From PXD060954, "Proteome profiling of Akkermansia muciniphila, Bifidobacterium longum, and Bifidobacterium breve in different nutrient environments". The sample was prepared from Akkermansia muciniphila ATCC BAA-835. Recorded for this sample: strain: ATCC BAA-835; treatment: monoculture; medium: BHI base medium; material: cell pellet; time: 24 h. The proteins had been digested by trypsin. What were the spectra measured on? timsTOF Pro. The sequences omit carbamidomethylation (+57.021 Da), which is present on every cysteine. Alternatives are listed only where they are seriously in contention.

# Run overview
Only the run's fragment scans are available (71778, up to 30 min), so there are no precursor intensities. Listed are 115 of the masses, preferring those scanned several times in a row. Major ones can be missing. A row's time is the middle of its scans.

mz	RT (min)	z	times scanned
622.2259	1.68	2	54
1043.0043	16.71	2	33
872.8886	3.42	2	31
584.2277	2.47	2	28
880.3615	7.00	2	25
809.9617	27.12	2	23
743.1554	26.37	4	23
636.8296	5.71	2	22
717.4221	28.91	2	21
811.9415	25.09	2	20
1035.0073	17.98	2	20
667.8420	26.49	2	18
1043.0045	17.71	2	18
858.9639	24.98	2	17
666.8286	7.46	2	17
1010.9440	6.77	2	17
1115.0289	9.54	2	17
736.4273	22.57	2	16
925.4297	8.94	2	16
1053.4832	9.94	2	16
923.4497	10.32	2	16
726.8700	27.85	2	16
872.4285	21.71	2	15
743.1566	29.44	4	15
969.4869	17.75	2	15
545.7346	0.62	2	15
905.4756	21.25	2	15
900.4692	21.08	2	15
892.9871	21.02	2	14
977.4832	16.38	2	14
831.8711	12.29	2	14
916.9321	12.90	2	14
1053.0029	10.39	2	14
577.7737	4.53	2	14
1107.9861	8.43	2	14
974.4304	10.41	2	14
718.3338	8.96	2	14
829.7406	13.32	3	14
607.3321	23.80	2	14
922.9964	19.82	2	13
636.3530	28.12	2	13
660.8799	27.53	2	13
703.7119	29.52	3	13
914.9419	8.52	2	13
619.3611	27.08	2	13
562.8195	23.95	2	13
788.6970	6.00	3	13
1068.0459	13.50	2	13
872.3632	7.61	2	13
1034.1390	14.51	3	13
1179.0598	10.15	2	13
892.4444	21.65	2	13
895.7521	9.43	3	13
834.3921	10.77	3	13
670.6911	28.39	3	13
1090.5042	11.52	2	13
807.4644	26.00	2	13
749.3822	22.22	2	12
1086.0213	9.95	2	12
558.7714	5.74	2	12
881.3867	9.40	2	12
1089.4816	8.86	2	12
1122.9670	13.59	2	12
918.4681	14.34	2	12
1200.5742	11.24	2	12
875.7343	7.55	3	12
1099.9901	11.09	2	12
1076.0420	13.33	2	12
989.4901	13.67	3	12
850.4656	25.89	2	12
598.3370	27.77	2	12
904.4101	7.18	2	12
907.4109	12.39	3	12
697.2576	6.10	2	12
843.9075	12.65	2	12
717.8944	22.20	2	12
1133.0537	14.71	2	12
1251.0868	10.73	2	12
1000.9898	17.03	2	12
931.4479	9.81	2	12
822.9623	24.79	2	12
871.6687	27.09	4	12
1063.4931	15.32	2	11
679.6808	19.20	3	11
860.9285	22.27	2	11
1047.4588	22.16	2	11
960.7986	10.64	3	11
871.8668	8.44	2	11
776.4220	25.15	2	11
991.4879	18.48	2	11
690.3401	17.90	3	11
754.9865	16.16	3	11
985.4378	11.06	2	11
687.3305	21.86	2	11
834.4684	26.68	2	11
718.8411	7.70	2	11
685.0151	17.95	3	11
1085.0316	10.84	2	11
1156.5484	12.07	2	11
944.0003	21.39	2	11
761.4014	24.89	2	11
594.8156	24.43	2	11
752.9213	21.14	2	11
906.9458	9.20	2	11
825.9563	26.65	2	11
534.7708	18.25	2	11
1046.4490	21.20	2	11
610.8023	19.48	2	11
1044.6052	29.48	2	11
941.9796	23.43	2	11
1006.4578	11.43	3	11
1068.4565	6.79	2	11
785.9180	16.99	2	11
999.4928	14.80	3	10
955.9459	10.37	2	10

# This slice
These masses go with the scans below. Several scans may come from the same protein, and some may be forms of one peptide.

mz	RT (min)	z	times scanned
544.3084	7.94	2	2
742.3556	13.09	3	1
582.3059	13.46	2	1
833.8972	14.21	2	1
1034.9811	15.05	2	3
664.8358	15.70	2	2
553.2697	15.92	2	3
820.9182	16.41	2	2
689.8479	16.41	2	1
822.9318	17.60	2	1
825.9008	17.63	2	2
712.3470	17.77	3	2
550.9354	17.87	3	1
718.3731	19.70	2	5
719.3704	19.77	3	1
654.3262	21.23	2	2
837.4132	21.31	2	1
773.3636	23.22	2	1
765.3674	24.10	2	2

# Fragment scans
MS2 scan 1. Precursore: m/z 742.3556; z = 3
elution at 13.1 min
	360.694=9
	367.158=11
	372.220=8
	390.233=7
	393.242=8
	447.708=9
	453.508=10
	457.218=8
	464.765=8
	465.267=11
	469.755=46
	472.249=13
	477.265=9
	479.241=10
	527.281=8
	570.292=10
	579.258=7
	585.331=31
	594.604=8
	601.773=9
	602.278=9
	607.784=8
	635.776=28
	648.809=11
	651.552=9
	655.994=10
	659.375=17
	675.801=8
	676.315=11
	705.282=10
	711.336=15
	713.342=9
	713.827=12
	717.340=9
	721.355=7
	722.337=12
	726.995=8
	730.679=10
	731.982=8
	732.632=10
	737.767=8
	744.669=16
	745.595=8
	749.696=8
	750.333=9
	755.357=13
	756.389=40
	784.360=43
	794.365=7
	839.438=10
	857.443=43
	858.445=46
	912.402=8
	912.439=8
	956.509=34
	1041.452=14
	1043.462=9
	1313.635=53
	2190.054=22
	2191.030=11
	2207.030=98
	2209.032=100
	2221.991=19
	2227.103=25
Top candidate: RDVTLGNTVNNEQCFSSGVK
Match probability: 99%
Fragment annotation: 372.220 (y4-H2O); 390.233 (y4); 447.708 (y8-H2O++); 469.755 (b9-H2O++); 472.249 (b4); 477.265 (y5); 585.331 (b5); 648.809 (b12-NH3++); 675.801 (y12-H2O++); 721.355 (b13++); 756.389 (b7); 784.360 (y7); 839.438 (b8-H2O); 857.443 (b8); 858.445 (b8 13C); 956.509 (b9); 1041.452 (y9); 1313.635 (b12)

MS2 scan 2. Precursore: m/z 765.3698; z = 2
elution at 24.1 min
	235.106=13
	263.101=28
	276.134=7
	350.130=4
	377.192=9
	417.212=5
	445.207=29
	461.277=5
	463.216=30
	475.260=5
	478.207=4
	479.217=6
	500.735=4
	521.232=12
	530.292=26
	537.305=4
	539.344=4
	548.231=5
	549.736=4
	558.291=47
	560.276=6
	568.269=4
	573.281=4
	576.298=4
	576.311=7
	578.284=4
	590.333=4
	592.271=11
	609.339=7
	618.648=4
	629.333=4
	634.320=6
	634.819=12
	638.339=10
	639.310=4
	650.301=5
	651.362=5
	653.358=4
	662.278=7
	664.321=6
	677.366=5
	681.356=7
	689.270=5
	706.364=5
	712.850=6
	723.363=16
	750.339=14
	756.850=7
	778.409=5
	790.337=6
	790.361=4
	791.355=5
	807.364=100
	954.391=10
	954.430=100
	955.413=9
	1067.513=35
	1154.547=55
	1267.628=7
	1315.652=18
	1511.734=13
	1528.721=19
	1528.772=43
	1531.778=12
Top candidate: DFLSLFGTQENMK
Match probability: 99%
Fragment annotation: 235.106 (a2); 263.101 (b2); 445.207 (b4-H2O); 463.216 (b4); 521.232 (y4); 558.291 (b5-H2O); 576.298 (b5); 634.320 (y11++); 723.363 (b6); 750.339 (y6); 756.850 (p-NH3++); 790.337 (y7-NH3); 807.364 (y7); 954.430 (y8); 1067.513 (y9); 1154.547 (y10); 1267.628 (y11)

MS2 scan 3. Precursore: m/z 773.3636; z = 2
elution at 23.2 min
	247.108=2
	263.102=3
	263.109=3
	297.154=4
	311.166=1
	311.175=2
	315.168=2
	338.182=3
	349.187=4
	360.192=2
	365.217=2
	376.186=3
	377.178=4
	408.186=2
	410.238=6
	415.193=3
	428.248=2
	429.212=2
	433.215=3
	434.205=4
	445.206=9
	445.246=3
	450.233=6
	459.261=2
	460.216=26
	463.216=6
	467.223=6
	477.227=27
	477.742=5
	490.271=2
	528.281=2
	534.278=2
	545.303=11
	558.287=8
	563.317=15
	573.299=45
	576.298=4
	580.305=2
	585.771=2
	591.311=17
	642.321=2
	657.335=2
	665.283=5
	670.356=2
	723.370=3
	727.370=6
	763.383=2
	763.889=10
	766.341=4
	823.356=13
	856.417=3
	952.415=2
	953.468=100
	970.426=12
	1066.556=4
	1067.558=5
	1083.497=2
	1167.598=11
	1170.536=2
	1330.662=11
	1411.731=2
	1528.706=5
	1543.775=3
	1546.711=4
Compared with scan 2, this peptide measures about 15.99 Da heavier. Recurring here: scan 2's b2, b4, b5 and b6. Shifted by that mass: that scan's y6 to 766.341, y7 to 823.356, y8 to 970.426, y9 to 1083.497, y10 to 1170.536.
Top candidate: DFLSLFGTQENM[Oxidation]K
Match probability: 99%
Fragment annotation: 263.102 (b2); 376.186 (b3); 408.186 (y3); 445.206 (b4-H2O); 463.216 (b4); 558.287 (b5-H2O); 576.298 (b5); 585.771 (y10++); 642.321 (y11++); 665.283 (y5); 723.370 (b6); 766.341 (y6); 823.356 (y7); 952.415 (y8-H2O); 970.426 (y8); 1083.497 (y9); 1170.536 (y10)
Apparently also in the isolation window: GGVYTIPEFLEYR, charge 2, m/z 772.39; its peaks: 338.182 (y2); 377.178 (b4); 467.223 (y3); 580.305 (y4); 591.311 (b6); 727.370 (y5); 856.417 (y6); 953.468 (y7); 1066.556 (y8); 1167.598 (y9); 1330.662 (y10)

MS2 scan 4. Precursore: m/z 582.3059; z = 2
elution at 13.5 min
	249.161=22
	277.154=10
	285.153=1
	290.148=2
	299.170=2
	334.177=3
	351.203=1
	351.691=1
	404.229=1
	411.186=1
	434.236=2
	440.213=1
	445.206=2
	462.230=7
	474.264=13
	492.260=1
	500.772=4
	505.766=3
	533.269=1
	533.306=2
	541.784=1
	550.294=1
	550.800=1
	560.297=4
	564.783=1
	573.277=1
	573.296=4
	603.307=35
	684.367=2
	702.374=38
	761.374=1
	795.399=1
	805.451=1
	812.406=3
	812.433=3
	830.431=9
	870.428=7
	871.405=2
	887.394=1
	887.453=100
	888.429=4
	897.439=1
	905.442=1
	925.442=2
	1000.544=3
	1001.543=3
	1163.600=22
Top candidate: YIGQVEAIDR
Match probability: 99%
Fragment annotation: 249.161 (a2); 277.154 (b2); 285.153 (int(GQV)); 290.148 (y2); 299.170 (int(IGQ)); 334.177 (b3); 351.691 (y6++); 434.236 (a4); 445.206 (b4-NH3); 462.230 (b4); 474.264 (y4); 492.260 (y9-NH3++); 500.772 (y9++); 573.296 (p-H2O++); 603.307 (y5); 684.367 (y6-H2O); 702.374 (y6); 761.374 (b7); 830.431 (y7); 870.428 (y8-NH3); 887.453 (y8); 1000.544 (y9); 1001.543 (y9 13C); 1163.600 (p)

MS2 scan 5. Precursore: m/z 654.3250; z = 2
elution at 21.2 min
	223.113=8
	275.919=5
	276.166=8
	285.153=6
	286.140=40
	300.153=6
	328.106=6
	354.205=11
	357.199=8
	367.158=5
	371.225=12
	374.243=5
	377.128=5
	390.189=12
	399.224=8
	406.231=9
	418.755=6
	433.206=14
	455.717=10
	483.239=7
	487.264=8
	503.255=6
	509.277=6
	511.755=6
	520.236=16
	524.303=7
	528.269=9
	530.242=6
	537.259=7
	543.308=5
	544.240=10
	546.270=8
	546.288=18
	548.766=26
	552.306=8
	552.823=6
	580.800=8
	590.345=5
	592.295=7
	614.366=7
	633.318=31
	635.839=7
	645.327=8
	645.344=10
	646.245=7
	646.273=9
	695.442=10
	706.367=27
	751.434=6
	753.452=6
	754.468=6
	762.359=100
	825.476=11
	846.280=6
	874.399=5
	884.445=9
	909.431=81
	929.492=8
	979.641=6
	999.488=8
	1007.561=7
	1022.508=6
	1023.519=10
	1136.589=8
Top candidate: GDLLFEIEDTR
Match probability: 99%
Fragment annotation: 276.166 (y2); 286.140 (b3); 371.225 (a4); 374.243 (int(LLF)); 399.224 (b4); 503.255 (y8-NH3++); 511.755 (y8++); 520.236 (y4); 546.288 (b5); 633.318 (y5); 645.327 (p-H2O++); 762.359 (y6); 909.431 (y7); 1022.508 (y8)

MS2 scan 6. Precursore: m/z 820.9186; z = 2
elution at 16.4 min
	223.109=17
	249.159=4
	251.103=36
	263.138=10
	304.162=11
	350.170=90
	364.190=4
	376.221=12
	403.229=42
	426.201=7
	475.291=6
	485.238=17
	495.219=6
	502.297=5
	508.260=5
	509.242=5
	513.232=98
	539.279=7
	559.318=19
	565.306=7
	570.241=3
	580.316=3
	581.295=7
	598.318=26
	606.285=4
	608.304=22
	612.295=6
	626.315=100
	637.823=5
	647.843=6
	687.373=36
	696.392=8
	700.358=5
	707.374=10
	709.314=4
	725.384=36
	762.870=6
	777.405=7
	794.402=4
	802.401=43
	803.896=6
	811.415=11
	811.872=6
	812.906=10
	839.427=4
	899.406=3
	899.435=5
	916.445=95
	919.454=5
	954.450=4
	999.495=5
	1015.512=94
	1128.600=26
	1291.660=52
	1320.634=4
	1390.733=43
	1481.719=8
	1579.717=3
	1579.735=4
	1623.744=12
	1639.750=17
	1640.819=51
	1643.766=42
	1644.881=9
Top candidate: SYVYIVNDQGVVER
Match probability: 99%
Fragment annotation: 223.109 (a2); 251.103 (b2); 263.138 (int(YV)); 304.162 (y2); 350.170 (b3); 376.221 (int(VYI)); 403.229 (y3); 426.201 (int(YVY)); 475.291 (int(VYIV)); 485.238 (a4); 495.219 (b4-H2O); 502.297 (y4); 508.260 (y9++); 513.232 (b4); 559.318 (y5); 598.318 (a5); 608.304 (b5-H2O); 626.315 (b5); 637.823 (y11-NH3++); 687.373 (y6); 707.374 (b6-H2O); 725.384 (b6); 777.405 (y13++); 802.401 (y7); 839.427 (b7); 916.445 (y8); 954.450 (b8); 1015.512 (y9); 1128.600 (y10); 1291.660 (y11); 1320.634 (b12-NH3); 1390.733 (y12); 1640.819 (p)

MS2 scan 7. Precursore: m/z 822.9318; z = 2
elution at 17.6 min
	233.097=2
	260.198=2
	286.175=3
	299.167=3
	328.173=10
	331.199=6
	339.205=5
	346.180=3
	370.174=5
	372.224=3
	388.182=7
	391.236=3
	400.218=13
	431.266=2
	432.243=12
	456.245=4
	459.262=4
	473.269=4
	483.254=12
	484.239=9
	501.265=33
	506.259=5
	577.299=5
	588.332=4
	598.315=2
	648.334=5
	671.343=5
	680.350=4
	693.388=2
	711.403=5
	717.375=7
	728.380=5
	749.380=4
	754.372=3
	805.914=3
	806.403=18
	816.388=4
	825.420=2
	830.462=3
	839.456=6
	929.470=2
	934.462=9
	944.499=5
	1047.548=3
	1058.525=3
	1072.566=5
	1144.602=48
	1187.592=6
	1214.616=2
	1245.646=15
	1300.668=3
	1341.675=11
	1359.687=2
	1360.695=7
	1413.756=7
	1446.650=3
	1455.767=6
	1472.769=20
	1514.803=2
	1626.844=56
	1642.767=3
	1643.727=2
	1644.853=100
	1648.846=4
Top candidate: TAINTPIQGTAADMIK
Match probability: 99%
Fragment annotation: 260.198 (y2); 286.175 (b3); 299.167 (int(AIN)); 372.224 (a4); 391.236 (y3); 400.218 (b4); 473.269 (a5); 483.254 (b5-H2O); 484.239 (b5-NH3); 501.265 (b5); 506.259 (y4); 577.299 (y5); 598.315 (b6); 648.334 (y6); 671.343 (y13-H2O++); 680.350 (y13++); 693.388 (b7-H2O); 711.403 (b7); 728.380 (y14-NH3++); 749.380 (y7); 806.403 (y8); 839.456 (b8); 934.462 (y9); 1047.548 (y10); 1144.602 (y11); 1245.646 (y12); 1341.675 (y13-H2O); 1359.687 (y13); 1472.769 (y14); 1644.853 (p)
Apparently also in the isolation window: MTLIDQNIEGVTPSK, charge 2, m/z 823.42; its peaks: 331.199 (y3); 346.180 (b3); 432.243 (y4); 459.262 (b4); 588.332 (y6); 717.375 (y7); 816.388 (b7); 830.462 (y8); 929.470 (b8); 944.499 (y9); 1072.566 (y10); 1187.592 (y11); 1300.668 (y12); 1413.756 (y13); 1514.803 (y14)

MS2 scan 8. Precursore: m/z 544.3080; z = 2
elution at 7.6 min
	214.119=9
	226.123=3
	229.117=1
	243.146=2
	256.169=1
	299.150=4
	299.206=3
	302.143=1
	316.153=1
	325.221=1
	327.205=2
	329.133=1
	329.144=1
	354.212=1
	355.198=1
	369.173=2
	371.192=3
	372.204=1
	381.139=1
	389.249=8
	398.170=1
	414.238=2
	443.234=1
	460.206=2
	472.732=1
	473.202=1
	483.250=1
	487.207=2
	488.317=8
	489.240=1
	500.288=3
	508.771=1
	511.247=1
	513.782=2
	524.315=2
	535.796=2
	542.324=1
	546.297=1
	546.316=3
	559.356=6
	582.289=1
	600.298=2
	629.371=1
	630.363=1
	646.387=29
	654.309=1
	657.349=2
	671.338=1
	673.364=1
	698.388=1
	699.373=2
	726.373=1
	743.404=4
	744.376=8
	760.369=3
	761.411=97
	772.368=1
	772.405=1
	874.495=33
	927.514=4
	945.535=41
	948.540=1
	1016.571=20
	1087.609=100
Top candidate: AAAIDSAVNKK
Match probability: 99%
Fragment annotation: 214.119 (b3); 229.117 (int(ID)); 243.146 (int(NK)); 299.206 (a4); 327.205 (b4); 371.192 (int(AAID)); 372.204 (y7-H2O++); 389.249 (y3); 488.317 (y4); 511.247 (b6-H2O); 535.796 (p-NH3++); 542.324 (y5-NH3); 559.356 (y5); 582.289 (b7-H2O); 600.298 (b7); 646.387 (y6); 699.373 (b8); 743.404 (y7-H2O); 744.376 (y7-NH3); 761.411 (y7); 874.495 (y8); 927.514 (y9-H2O); 945.535 (y9); 1016.571 (y10); 1087.609 (p)

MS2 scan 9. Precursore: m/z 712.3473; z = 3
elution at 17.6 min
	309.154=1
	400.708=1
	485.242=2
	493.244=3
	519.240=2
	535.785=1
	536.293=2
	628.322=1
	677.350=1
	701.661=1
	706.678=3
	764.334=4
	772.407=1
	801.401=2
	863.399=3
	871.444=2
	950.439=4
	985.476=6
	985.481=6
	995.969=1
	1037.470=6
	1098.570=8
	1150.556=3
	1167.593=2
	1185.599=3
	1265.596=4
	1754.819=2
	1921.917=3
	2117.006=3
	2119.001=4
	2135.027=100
Top candidate: NVDRFPAANISSVMHDAYK
Match probability: 99%
Fragment annotation: 400.708 (b7++); 485.242 (b4); 493.244 (b9++); 519.240 (y9++); 677.350 (b13-H2O++); 706.678 (p-NH3+++); 764.334 (y6); 863.399 (y7); 871.444 (b8); 950.439 (y8); 985.481 (b9); 1037.470 (y9); 1098.570 (b10); 1150.556 (y10); 1167.593 (b11-H2O); 1185.599 (b11); 1754.819 (b16); 1921.917 (y17); 2135.027 (p)

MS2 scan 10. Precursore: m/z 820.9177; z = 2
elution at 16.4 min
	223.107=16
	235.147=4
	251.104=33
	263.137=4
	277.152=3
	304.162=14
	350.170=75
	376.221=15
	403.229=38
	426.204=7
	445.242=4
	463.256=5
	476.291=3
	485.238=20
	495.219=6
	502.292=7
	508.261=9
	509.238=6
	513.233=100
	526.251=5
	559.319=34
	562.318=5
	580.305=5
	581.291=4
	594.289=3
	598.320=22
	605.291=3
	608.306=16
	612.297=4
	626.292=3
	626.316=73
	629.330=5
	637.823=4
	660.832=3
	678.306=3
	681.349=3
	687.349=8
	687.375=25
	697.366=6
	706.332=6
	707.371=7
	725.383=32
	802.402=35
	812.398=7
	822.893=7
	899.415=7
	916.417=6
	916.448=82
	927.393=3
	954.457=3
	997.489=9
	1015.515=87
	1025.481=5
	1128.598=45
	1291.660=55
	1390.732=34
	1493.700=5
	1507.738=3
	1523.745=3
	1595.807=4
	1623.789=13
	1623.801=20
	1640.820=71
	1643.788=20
The same precursor as scan 6 and at about the same time. The peaks in common include scan 6's y6, y7, y8, y9, y9++, y10, y11 and y12.
Top candidate: SYVYIVNDQGVVER
Match probability: 99%
Fragment annotation: 223.107 (a2); 251.104 (b2); 263.137 (int(YV)); 277.152 (int(YI)); 304.162 (y2); 350.170 (b3); 376.221 (int(VYI)); 403.229 (y3); 426.204 (int(YVY)); 485.238 (a4); 495.219 (b4-H2O); 502.292 (y4); 508.261 (y9++); 513.233 (b4); 559.319 (y5); 598.320 (a5); 608.306 (b5-H2O); 626.316 (b5); 637.823 (y11-NH3++); 687.349 (y12-NH3++); 687.375 (y6); 707.371 (b6-H2O); 725.383 (b6); 802.402 (y7); 812.398 (p-NH3++); 899.415 (y8-NH3); 916.448 (y8); 954.457 (b8); 1015.515 (y9); 1128.598 (y10); 1291.660 (y11); 1390.732 (y12); 1640.820 (p)

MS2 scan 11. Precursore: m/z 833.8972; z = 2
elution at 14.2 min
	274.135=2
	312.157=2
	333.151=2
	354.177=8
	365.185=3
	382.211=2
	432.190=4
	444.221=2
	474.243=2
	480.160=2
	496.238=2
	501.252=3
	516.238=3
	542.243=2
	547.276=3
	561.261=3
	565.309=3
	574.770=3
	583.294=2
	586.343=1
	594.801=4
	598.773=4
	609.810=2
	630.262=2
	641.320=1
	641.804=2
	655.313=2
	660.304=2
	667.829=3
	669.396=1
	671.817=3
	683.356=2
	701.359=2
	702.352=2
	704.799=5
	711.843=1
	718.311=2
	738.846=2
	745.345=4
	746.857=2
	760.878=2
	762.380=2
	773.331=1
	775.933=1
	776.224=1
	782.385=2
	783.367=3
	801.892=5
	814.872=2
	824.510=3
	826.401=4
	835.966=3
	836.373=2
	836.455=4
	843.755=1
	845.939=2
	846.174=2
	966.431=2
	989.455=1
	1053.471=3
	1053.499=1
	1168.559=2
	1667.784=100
Top candidate: FPAANISSVM[Oxidation]HDAYK
Match probability: 90%
Fragment annotation: 496.238 (y4); 501.252 (b5); 574.770 (y10-H2O++); 683.356 (b7-H2O); 701.359 (b7); 711.843 (y13++); 966.431 (y8); 1053.471 (y9)

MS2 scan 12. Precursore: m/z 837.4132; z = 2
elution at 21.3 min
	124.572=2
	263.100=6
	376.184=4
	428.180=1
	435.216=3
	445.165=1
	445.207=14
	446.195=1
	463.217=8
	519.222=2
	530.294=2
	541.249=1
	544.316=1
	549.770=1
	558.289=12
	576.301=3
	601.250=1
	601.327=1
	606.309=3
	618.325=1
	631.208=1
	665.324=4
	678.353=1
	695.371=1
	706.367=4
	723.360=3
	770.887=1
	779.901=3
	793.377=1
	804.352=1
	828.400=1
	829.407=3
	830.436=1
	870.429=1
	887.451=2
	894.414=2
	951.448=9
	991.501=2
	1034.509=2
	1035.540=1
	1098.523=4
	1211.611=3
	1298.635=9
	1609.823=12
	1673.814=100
Compared with scan 3, the neutral mass is about 128.10 Da heavier. The peaks in common include scan 3's b2, b3, b4, b5 and b6. Moved by the same mass: scan 3's y5 to 793.377 (y6 here), y7 to 951.448 (y8 here), y8 to 1098.523 (y9 here), y9 to 1211.611 (y10 here), y10 to 1298.635 (y11 here).
Top candidate: DFLSLFGTQENM[Oxidation]KK
Match probability: 99%
Fragment annotation: 263.100 (b2); 376.184 (b3); 445.207 (b4-H2O); 463.217 (b4); 519.222 (int(ENM[Oxidation]K)); 541.249 (y9-NH3++); 549.770 (y9++); 558.289 (b5-H2O); 576.301 (b5); 601.327 (y5-CH4SO); 606.309 (y10++); 665.324 (y5); 695.371 (a6); 706.367 (y12++); 723.360 (b6); 770.887 (y13-H2O++); 779.901 (y13++); 793.377 (y6); 828.400 (p-H2O++); 830.436 (y7-CH4SO); 887.451 (y8-CH4SO); 951.448 (y8); 991.501 (b9-H2O); 1098.523 (y9); 1211.611 (y10); 1298.635 (y11); 1673.814 (p)

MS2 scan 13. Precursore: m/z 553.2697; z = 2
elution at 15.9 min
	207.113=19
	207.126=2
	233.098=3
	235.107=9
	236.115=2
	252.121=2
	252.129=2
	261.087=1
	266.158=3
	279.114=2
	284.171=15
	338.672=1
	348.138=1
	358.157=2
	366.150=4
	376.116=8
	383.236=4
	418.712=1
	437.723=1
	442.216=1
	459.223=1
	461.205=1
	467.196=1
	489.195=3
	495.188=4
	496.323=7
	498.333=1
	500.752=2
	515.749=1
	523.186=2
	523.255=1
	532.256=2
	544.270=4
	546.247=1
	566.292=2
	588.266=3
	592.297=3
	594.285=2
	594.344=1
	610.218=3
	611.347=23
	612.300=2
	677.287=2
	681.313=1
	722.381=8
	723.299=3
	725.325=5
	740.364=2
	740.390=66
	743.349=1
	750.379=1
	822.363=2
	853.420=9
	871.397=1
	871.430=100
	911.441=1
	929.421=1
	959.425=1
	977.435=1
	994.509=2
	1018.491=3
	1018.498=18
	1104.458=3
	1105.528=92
Top candidate: SFMEDLVHK
Match probability: 99%
Fragment annotation: 207.113 (a2); 235.107 (b2); 261.087 (int(ME)); 266.158 (y2-H2O); 279.114 (int(FM)); 284.171 (y2); 348.138 (b3-H2O); 358.157 (int(EDL)); 366.150 (b3); 376.116 (int(MED)); 383.236 (y3); 467.196 (a4); 495.188 (b4); 496.323 (y4); 500.752 (y8-H2O++); 523.186 (int(FMED)); 610.218 (b5); 611.347 (y5); 722.381 (y6-H2O); 723.299 (b6); 740.390 (y6); 822.363 (b7); 853.420 (y7-H2O); 871.430 (y7); 959.425 (b8); 1018.498 (y8); 1105.528 (p)

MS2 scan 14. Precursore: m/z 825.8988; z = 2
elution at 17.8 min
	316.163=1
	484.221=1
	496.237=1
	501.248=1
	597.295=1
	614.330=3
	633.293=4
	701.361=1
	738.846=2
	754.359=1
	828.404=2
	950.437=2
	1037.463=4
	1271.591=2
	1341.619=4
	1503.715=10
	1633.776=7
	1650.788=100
Compared with scan 11, the neutral mass is about 16.00 Da lighter. Shared peaks include that scan's b5, b7 and y4. Moved by the same mass: that scan's y8 to 950.437, y9 to 1037.463.
Top candidate: FPAANISSVMHDAYK
Match probability: 99%
Fragment annotation: 316.163 (b3); 484.221 (b5-NH3); 496.237 (y4); 501.248 (b5); 597.295 (b6-NH3); 614.330 (b6); 633.293 (y5); 701.361 (b7); 950.437 (y8); 1037.463 (y9); 1341.619 (b13); 1503.715 (y14); 1650.788 (p)

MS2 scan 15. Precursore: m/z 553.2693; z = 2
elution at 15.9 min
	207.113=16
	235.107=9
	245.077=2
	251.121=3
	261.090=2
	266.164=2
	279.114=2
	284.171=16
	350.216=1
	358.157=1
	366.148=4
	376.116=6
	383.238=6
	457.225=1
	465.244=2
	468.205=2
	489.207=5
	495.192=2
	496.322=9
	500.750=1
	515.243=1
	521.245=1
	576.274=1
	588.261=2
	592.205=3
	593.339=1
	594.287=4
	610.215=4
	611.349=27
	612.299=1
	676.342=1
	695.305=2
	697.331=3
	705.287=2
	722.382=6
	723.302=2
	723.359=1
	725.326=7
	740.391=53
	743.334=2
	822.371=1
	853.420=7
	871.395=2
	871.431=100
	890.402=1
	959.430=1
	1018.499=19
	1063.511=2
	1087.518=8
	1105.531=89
Same precursor as scan 13 and at about the same time. The peaks in common include that scan's b8, y2, y3, y4, y5, y6, y7 and y8.
Top candidate: SFMEDLVHK
Match probability: 99%
Fragment annotation: 207.113 (a2); 235.107 (b2); 245.077 (int(ED)); 251.121 (int(FM-CO)); 261.090 (int(ME)); 279.114 (int(FM)); 284.171 (y2); 350.216 (int(LVH)); 358.157 (int(EDL)); 366.148 (b3); 376.116 (int(MED)); 383.238 (y3); 457.225 (int(EDLV)); 465.244 (int(DLVH)); 495.192 (b4); 496.322 (y4); 500.750 (y8-H2O++); 592.205 (b5-H2O); 593.339 (y5-H2O); 610.215 (b5); 611.349 (y5); 695.305 (a6); 705.287 (b6-H2O); 722.382 (y6-H2O); 723.302 (b6); 723.359 (y6-NH3); 740.391 (y6); 822.371 (b7); 853.420 (y7-H2O); 871.431 (y7); 959.430 (b8); 1018.499 (y8); 1105.531 (p)

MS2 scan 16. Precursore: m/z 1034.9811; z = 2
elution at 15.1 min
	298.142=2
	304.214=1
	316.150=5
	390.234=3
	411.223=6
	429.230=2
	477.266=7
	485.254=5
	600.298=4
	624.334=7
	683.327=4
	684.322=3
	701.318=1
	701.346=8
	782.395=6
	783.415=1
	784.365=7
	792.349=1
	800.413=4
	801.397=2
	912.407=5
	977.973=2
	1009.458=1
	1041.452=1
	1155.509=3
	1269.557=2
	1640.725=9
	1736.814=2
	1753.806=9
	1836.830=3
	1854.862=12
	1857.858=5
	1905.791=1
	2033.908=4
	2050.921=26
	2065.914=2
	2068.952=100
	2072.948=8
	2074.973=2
Against scan 1, the neutral mass is about 156.10 Da lighter. Recurring here: scan 1's y4, y5 and y7. Shifted by that mass: that scan's b4 to 316.150 (b3 here), b5 to 429.230 (b4 here), b7 to 600.298 (b6 here), b8 to 701.346 (b7 here), b9 to 800.413 (b8 here).
Top candidate: DVTLGNTVNNEQCFSSGVK
Match probability: 99%
Fragment annotation: 298.142 (b3-H2O); 316.150 (b3); 390.234 (y4); 411.223 (b4-H2O); 429.230 (b4); 477.266 (y5); 600.298 (b6); 624.334 (y6); 684.322 (b7-NH3); 701.346 (b7); 784.365 (y7); 800.413 (b8); 1155.509 (y10); 1269.557 (y11); 1640.725 (y15); 1753.806 (y16); 1854.862 (y17); 2068.952 (p)

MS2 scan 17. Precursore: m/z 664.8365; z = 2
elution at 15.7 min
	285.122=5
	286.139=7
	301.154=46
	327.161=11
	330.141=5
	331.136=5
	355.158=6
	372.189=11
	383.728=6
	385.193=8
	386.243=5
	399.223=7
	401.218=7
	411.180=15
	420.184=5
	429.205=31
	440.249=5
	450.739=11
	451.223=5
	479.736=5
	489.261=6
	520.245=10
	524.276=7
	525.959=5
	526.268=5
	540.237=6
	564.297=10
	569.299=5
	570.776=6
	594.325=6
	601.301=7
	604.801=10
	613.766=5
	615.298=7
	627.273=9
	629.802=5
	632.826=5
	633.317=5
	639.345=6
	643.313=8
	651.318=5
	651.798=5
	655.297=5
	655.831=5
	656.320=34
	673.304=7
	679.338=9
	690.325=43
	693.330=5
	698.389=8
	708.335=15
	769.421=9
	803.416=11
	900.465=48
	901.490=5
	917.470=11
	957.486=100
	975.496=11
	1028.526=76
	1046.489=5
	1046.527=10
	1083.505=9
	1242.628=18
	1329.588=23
Top candidate: no confident match

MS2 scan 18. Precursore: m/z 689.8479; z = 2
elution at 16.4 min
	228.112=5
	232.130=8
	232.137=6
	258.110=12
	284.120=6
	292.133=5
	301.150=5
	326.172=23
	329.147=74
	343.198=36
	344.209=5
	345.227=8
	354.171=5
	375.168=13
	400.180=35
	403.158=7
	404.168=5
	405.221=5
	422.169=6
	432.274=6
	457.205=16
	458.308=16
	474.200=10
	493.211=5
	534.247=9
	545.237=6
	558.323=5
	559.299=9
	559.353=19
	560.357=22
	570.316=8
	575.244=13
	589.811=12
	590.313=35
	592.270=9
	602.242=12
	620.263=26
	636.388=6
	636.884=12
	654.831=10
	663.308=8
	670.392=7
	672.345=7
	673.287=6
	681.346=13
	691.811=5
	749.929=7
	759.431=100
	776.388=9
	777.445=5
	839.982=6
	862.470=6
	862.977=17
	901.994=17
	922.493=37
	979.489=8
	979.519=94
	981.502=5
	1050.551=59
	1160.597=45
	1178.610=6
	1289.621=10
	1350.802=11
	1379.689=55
Top candidate: AEQAGYAETLLGR
Match probability: 99%
Fragment annotation: 232.137 (y2); 301.150 (a3); 329.147 (b3); 345.227 (y3); 400.180 (b4); 457.205 (b5); 458.308 (y4); 559.353 (y5); 589.811 (y11++); 592.270 (a6); 620.263 (b6); 670.392 (y6-H2O); 673.287 (b7-H2O); 759.431 (y7); 922.493 (y8); 979.519 (y9); 1050.551 (y10); 1160.597 (y11-H2O); 1178.610 (y11)

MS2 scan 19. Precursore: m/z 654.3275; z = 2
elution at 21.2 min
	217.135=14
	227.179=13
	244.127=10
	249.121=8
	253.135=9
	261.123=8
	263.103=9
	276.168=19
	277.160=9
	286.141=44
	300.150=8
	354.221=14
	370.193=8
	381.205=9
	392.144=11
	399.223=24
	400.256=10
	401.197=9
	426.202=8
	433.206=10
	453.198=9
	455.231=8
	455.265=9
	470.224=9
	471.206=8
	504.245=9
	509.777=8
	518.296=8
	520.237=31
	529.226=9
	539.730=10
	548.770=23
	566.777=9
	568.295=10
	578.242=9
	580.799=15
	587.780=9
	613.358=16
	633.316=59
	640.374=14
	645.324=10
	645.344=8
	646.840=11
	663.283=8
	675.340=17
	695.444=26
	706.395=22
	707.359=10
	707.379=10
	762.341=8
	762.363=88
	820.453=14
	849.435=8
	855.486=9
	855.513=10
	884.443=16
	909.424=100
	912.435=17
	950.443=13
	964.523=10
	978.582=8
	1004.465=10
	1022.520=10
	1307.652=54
Same precursor as scan 5 and at about the same time. The peaks in common include that scan's b3, b4, y2, y4, y5, y6, y7 and y8.
Top candidate: GDLLFEIEDTR
Match probability: 99%
Fragment annotation: 276.168 (y2); 286.141 (b3); 399.223 (b4); 520.237 (y4); 568.295 (y9++); 633.316 (y5); 645.324 (p-H2O++); 675.340 (b6); 762.363 (y6); 909.424 (y7); 1022.520 (y8); 1307.652 (p)

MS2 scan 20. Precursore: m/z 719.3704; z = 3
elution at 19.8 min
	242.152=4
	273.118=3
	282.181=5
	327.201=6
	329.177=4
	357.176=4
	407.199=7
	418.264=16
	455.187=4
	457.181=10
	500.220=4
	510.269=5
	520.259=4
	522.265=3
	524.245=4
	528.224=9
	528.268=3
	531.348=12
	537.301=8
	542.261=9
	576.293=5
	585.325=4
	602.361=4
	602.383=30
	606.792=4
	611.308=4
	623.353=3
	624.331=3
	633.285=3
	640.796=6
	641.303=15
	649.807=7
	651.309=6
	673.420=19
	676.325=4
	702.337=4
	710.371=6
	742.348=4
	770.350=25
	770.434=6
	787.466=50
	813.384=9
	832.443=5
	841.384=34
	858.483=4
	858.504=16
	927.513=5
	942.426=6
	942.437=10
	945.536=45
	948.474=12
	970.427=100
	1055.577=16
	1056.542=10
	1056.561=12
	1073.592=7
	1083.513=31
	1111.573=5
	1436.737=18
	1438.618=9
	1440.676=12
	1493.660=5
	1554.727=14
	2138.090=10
Top candidate: STMHALEAEIQSANAAITVAK
Match probability: 99%
Fragment annotation: 242.152 (int(IQ)); 273.118 (int(SAN)); 418.264 (y4); 457.181 (b4); 528.224 (b5); 531.348 (y5); 537.301 (y11++); 542.261 (b10++); 585.325 (y12-NH3++); 602.383 (y6); 640.796 (b12-H2O++); 641.303 (b6); 649.807 (b12++); 673.420 (y7); 676.325 (b13-H2O++); 742.348 (b14++); 770.350 (b7); 770.434 (y8-NH3); 787.466 (y8); 813.384 (b16++); 841.384 (b8); 858.504 (y9); 927.513 (y10-H2O); 942.437 (a9); 945.536 (y10); 970.427 (b9); 1055.577 (y11-H2O); 1056.561 (y11-NH3); 1073.592 (y11); 1083.513 (b10); 1554.727 (b15)

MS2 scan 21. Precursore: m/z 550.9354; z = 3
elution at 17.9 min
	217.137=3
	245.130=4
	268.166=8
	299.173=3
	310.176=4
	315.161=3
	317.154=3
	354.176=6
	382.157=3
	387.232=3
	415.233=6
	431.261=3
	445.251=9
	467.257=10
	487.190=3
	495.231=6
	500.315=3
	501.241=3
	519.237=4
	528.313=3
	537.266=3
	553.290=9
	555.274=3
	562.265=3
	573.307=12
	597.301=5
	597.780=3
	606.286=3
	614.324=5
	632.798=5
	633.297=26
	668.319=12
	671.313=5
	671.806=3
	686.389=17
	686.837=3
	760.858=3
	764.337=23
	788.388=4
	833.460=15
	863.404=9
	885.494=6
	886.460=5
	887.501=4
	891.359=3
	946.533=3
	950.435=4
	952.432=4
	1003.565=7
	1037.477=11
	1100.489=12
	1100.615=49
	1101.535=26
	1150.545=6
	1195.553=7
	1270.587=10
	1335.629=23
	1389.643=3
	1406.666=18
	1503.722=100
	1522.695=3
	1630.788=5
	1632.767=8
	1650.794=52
The same neutral mass as scan 14, at another charge and at about the same time. The peaks in common include that scan's b5, b6, y5, y8, y9 and y14.
Top candidate: FPAANISSVMHDAYK
Match probability: 99%
Fragment annotation: 245.130 (b2); 310.176 (y2); 317.154 (y5++); 354.176 (int(PAAN)); 467.257 (int(PAANI)); 487.190 (int(HDAY)); 501.241 (b5); 519.237 (y9++); 597.301 (b6-NH3); 614.324 (b6); 632.798 (y11++); 633.297 (y5); 668.319 (y12++); 671.313 (b13++); 764.337 (y6); 788.388 (b8); 863.404 (y7); 950.435 (y8); 1037.477 (y9); 1150.545 (y10); 1270.587 (b12); 1335.629 (y12); 1389.643 (y13-NH3); 1406.666 (y13); 1503.722 (y14); 1650.794 (p)

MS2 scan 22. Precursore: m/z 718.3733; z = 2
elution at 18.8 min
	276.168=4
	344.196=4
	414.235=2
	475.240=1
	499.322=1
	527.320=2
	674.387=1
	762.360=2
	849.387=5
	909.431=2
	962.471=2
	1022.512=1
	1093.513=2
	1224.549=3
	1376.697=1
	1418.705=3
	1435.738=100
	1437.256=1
Against scan 19, this peptide measures about 128.09 Da heavier. Recurring here: scan 19's y2, y6, y7 and y8. Moved by the same mass: that scan's b3 to 414.235 (b4 here), b4 to 527.320 (b5 here).
Top candidate: KGDLLFEIEDTR
Match probability: 90%
Fragment annotation: 276.168 (y2); 414.235 (b4); 499.322 (a5); 527.320 (b5); 674.387 (b6); 762.360 (y6); 909.431 (y7); 1022.512 (y8); 1435.738 (p)
Apparently also in the isolation window: LVMMICNAESIR, charge 2, m/z 718.85; its peaks: 475.240 (b4); 849.387 (y7); 962.471 (y8); 1093.513 (y9); 1224.549 (y10)

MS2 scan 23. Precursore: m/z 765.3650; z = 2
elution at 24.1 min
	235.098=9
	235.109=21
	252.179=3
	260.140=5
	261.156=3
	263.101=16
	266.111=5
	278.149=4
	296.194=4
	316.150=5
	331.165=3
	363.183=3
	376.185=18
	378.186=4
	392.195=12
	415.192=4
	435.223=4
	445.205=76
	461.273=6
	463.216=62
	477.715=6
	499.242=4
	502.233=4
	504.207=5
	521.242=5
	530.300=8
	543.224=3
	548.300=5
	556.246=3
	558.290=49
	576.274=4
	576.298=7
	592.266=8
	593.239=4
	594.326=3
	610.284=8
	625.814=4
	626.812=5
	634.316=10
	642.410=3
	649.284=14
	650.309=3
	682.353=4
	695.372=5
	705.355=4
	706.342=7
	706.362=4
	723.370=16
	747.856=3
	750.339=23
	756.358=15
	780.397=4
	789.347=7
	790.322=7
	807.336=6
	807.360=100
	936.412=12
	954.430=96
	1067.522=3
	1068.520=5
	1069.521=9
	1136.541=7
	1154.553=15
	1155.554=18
Same precursor as scan 2 and at about the same time. The peaks in common include that scan's b6, y4, y6, y7, y8, y9, y10 and y11++.
Top candidate: DFLSLFGTQENMK
Match probability: 99%
Fragment annotation: 235.109 (a2); 260.140 (y2-H2O); 261.156 (int(FL)); 263.101 (b2); 278.149 (y2); 376.185 (b3); 392.195 (y3); 435.223 (a4); 445.205 (b4-H2O); 461.273 (int(FLSL)); 463.216 (b4); 477.715 (y8++); 504.207 (y4-NH3); 521.242 (y4); 558.290 (b5-H2O); 576.298 (b5); 625.814 (y11-NH3++); 634.316 (y11++); 649.284 (y5); 695.372 (a6); 705.355 (b6-H2O); 723.370 (b6); 750.339 (y6); 756.358 (p-H2O++); 780.397 (b7); 789.347 (y7-H2O); 790.322 (y7-NH3); 807.360 (y7); 936.412 (y8-H2O); 954.430 (y8); 1067.522 (y9); 1136.541 (y10-H2O); 1154.553 (y10); 1155.554 (y10 13C)

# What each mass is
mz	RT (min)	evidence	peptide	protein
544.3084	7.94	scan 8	AAAIDSAVNKK	Efflux transporter, RND family, MFP subunit (B2UP68)
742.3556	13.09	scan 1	RDVTLGNTVNNEQCFSSGVK	Efflux transporter, RND family, MFP subunit (B2UP68)
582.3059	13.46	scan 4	YIGQVEAIDR	Efflux transporter, RND family, MFP subunit (B2UP68)
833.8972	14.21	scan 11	FPAANISSVM[Oxidation]HDAYK	Efflux transporter, RND family, MFP subunit (B2UP68)
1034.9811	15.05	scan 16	DVTLGNTVNNEQCFSSGVK	Efflux transporter, RND family, MFP subunit (B2UP68)
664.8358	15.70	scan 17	unassigned	-
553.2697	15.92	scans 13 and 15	SFMEDLVHK	polA
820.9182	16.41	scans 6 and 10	SYVYIVNDQGVVER	Efflux transporter, RND family, MFP subunit (B2UP68)
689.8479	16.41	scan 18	AEQAGYAETLLGR	polA
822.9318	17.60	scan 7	TAINTPIQGTAADMIK	polA
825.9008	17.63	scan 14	FPAANISSVMHDAYK	Efflux transporter, RND family, MFP subunit (B2UP68)
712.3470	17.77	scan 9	NVDRFPAANISSVMHDAYK	Efflux transporter, RND family, MFP subunit (B2UP68)
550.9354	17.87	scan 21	FPAANISSVMHDAYK	Efflux transporter, RND family, MFP subunit (B2UP68)
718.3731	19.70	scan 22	KGDLLFEIEDTR	Efflux transporter, RND family, MFP subunit (B2UP68)
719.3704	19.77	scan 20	STMHALEAEIQSANAAITVAK	Efflux transporter, RND family, MFP subunit (B2UP68)
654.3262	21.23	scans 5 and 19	GDLLFEIEDTR	Efflux transporter, RND family, MFP subunit (B2UP68)
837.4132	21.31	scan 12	DFLSLFGTQENM[Oxidation]KK	Efflux transporter, RND family, MFP subunit (B2UP68)
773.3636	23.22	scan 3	DFLSLFGTQENM[Oxidation]K	Efflux transporter, RND family, MFP subunit (B2UP68)
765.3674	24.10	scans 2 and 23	DFLSLFGTQENMK	Efflux transporter, RND family, MFP subunit (B2UP68)

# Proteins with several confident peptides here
- Scans 1, 2, 3, 4, 5, 6, 8, 9, 10, 11, 12, 14, 16, 19, 20, 21, 22 and 23: 12 peptides of Efflux transporter, RND family, MFP subunit (Amuc_2029, B2UP68). These scans cover residues 49-69, 93-104, 152-172, 225-238 and 299-351 of its 378 residues.
- Scans 7, 13, 15 and 18: 3 peptides of DNA polymerase I (polA, B2UNN5). These scans cover residues 818-839 and 860-875 of its 945 residues.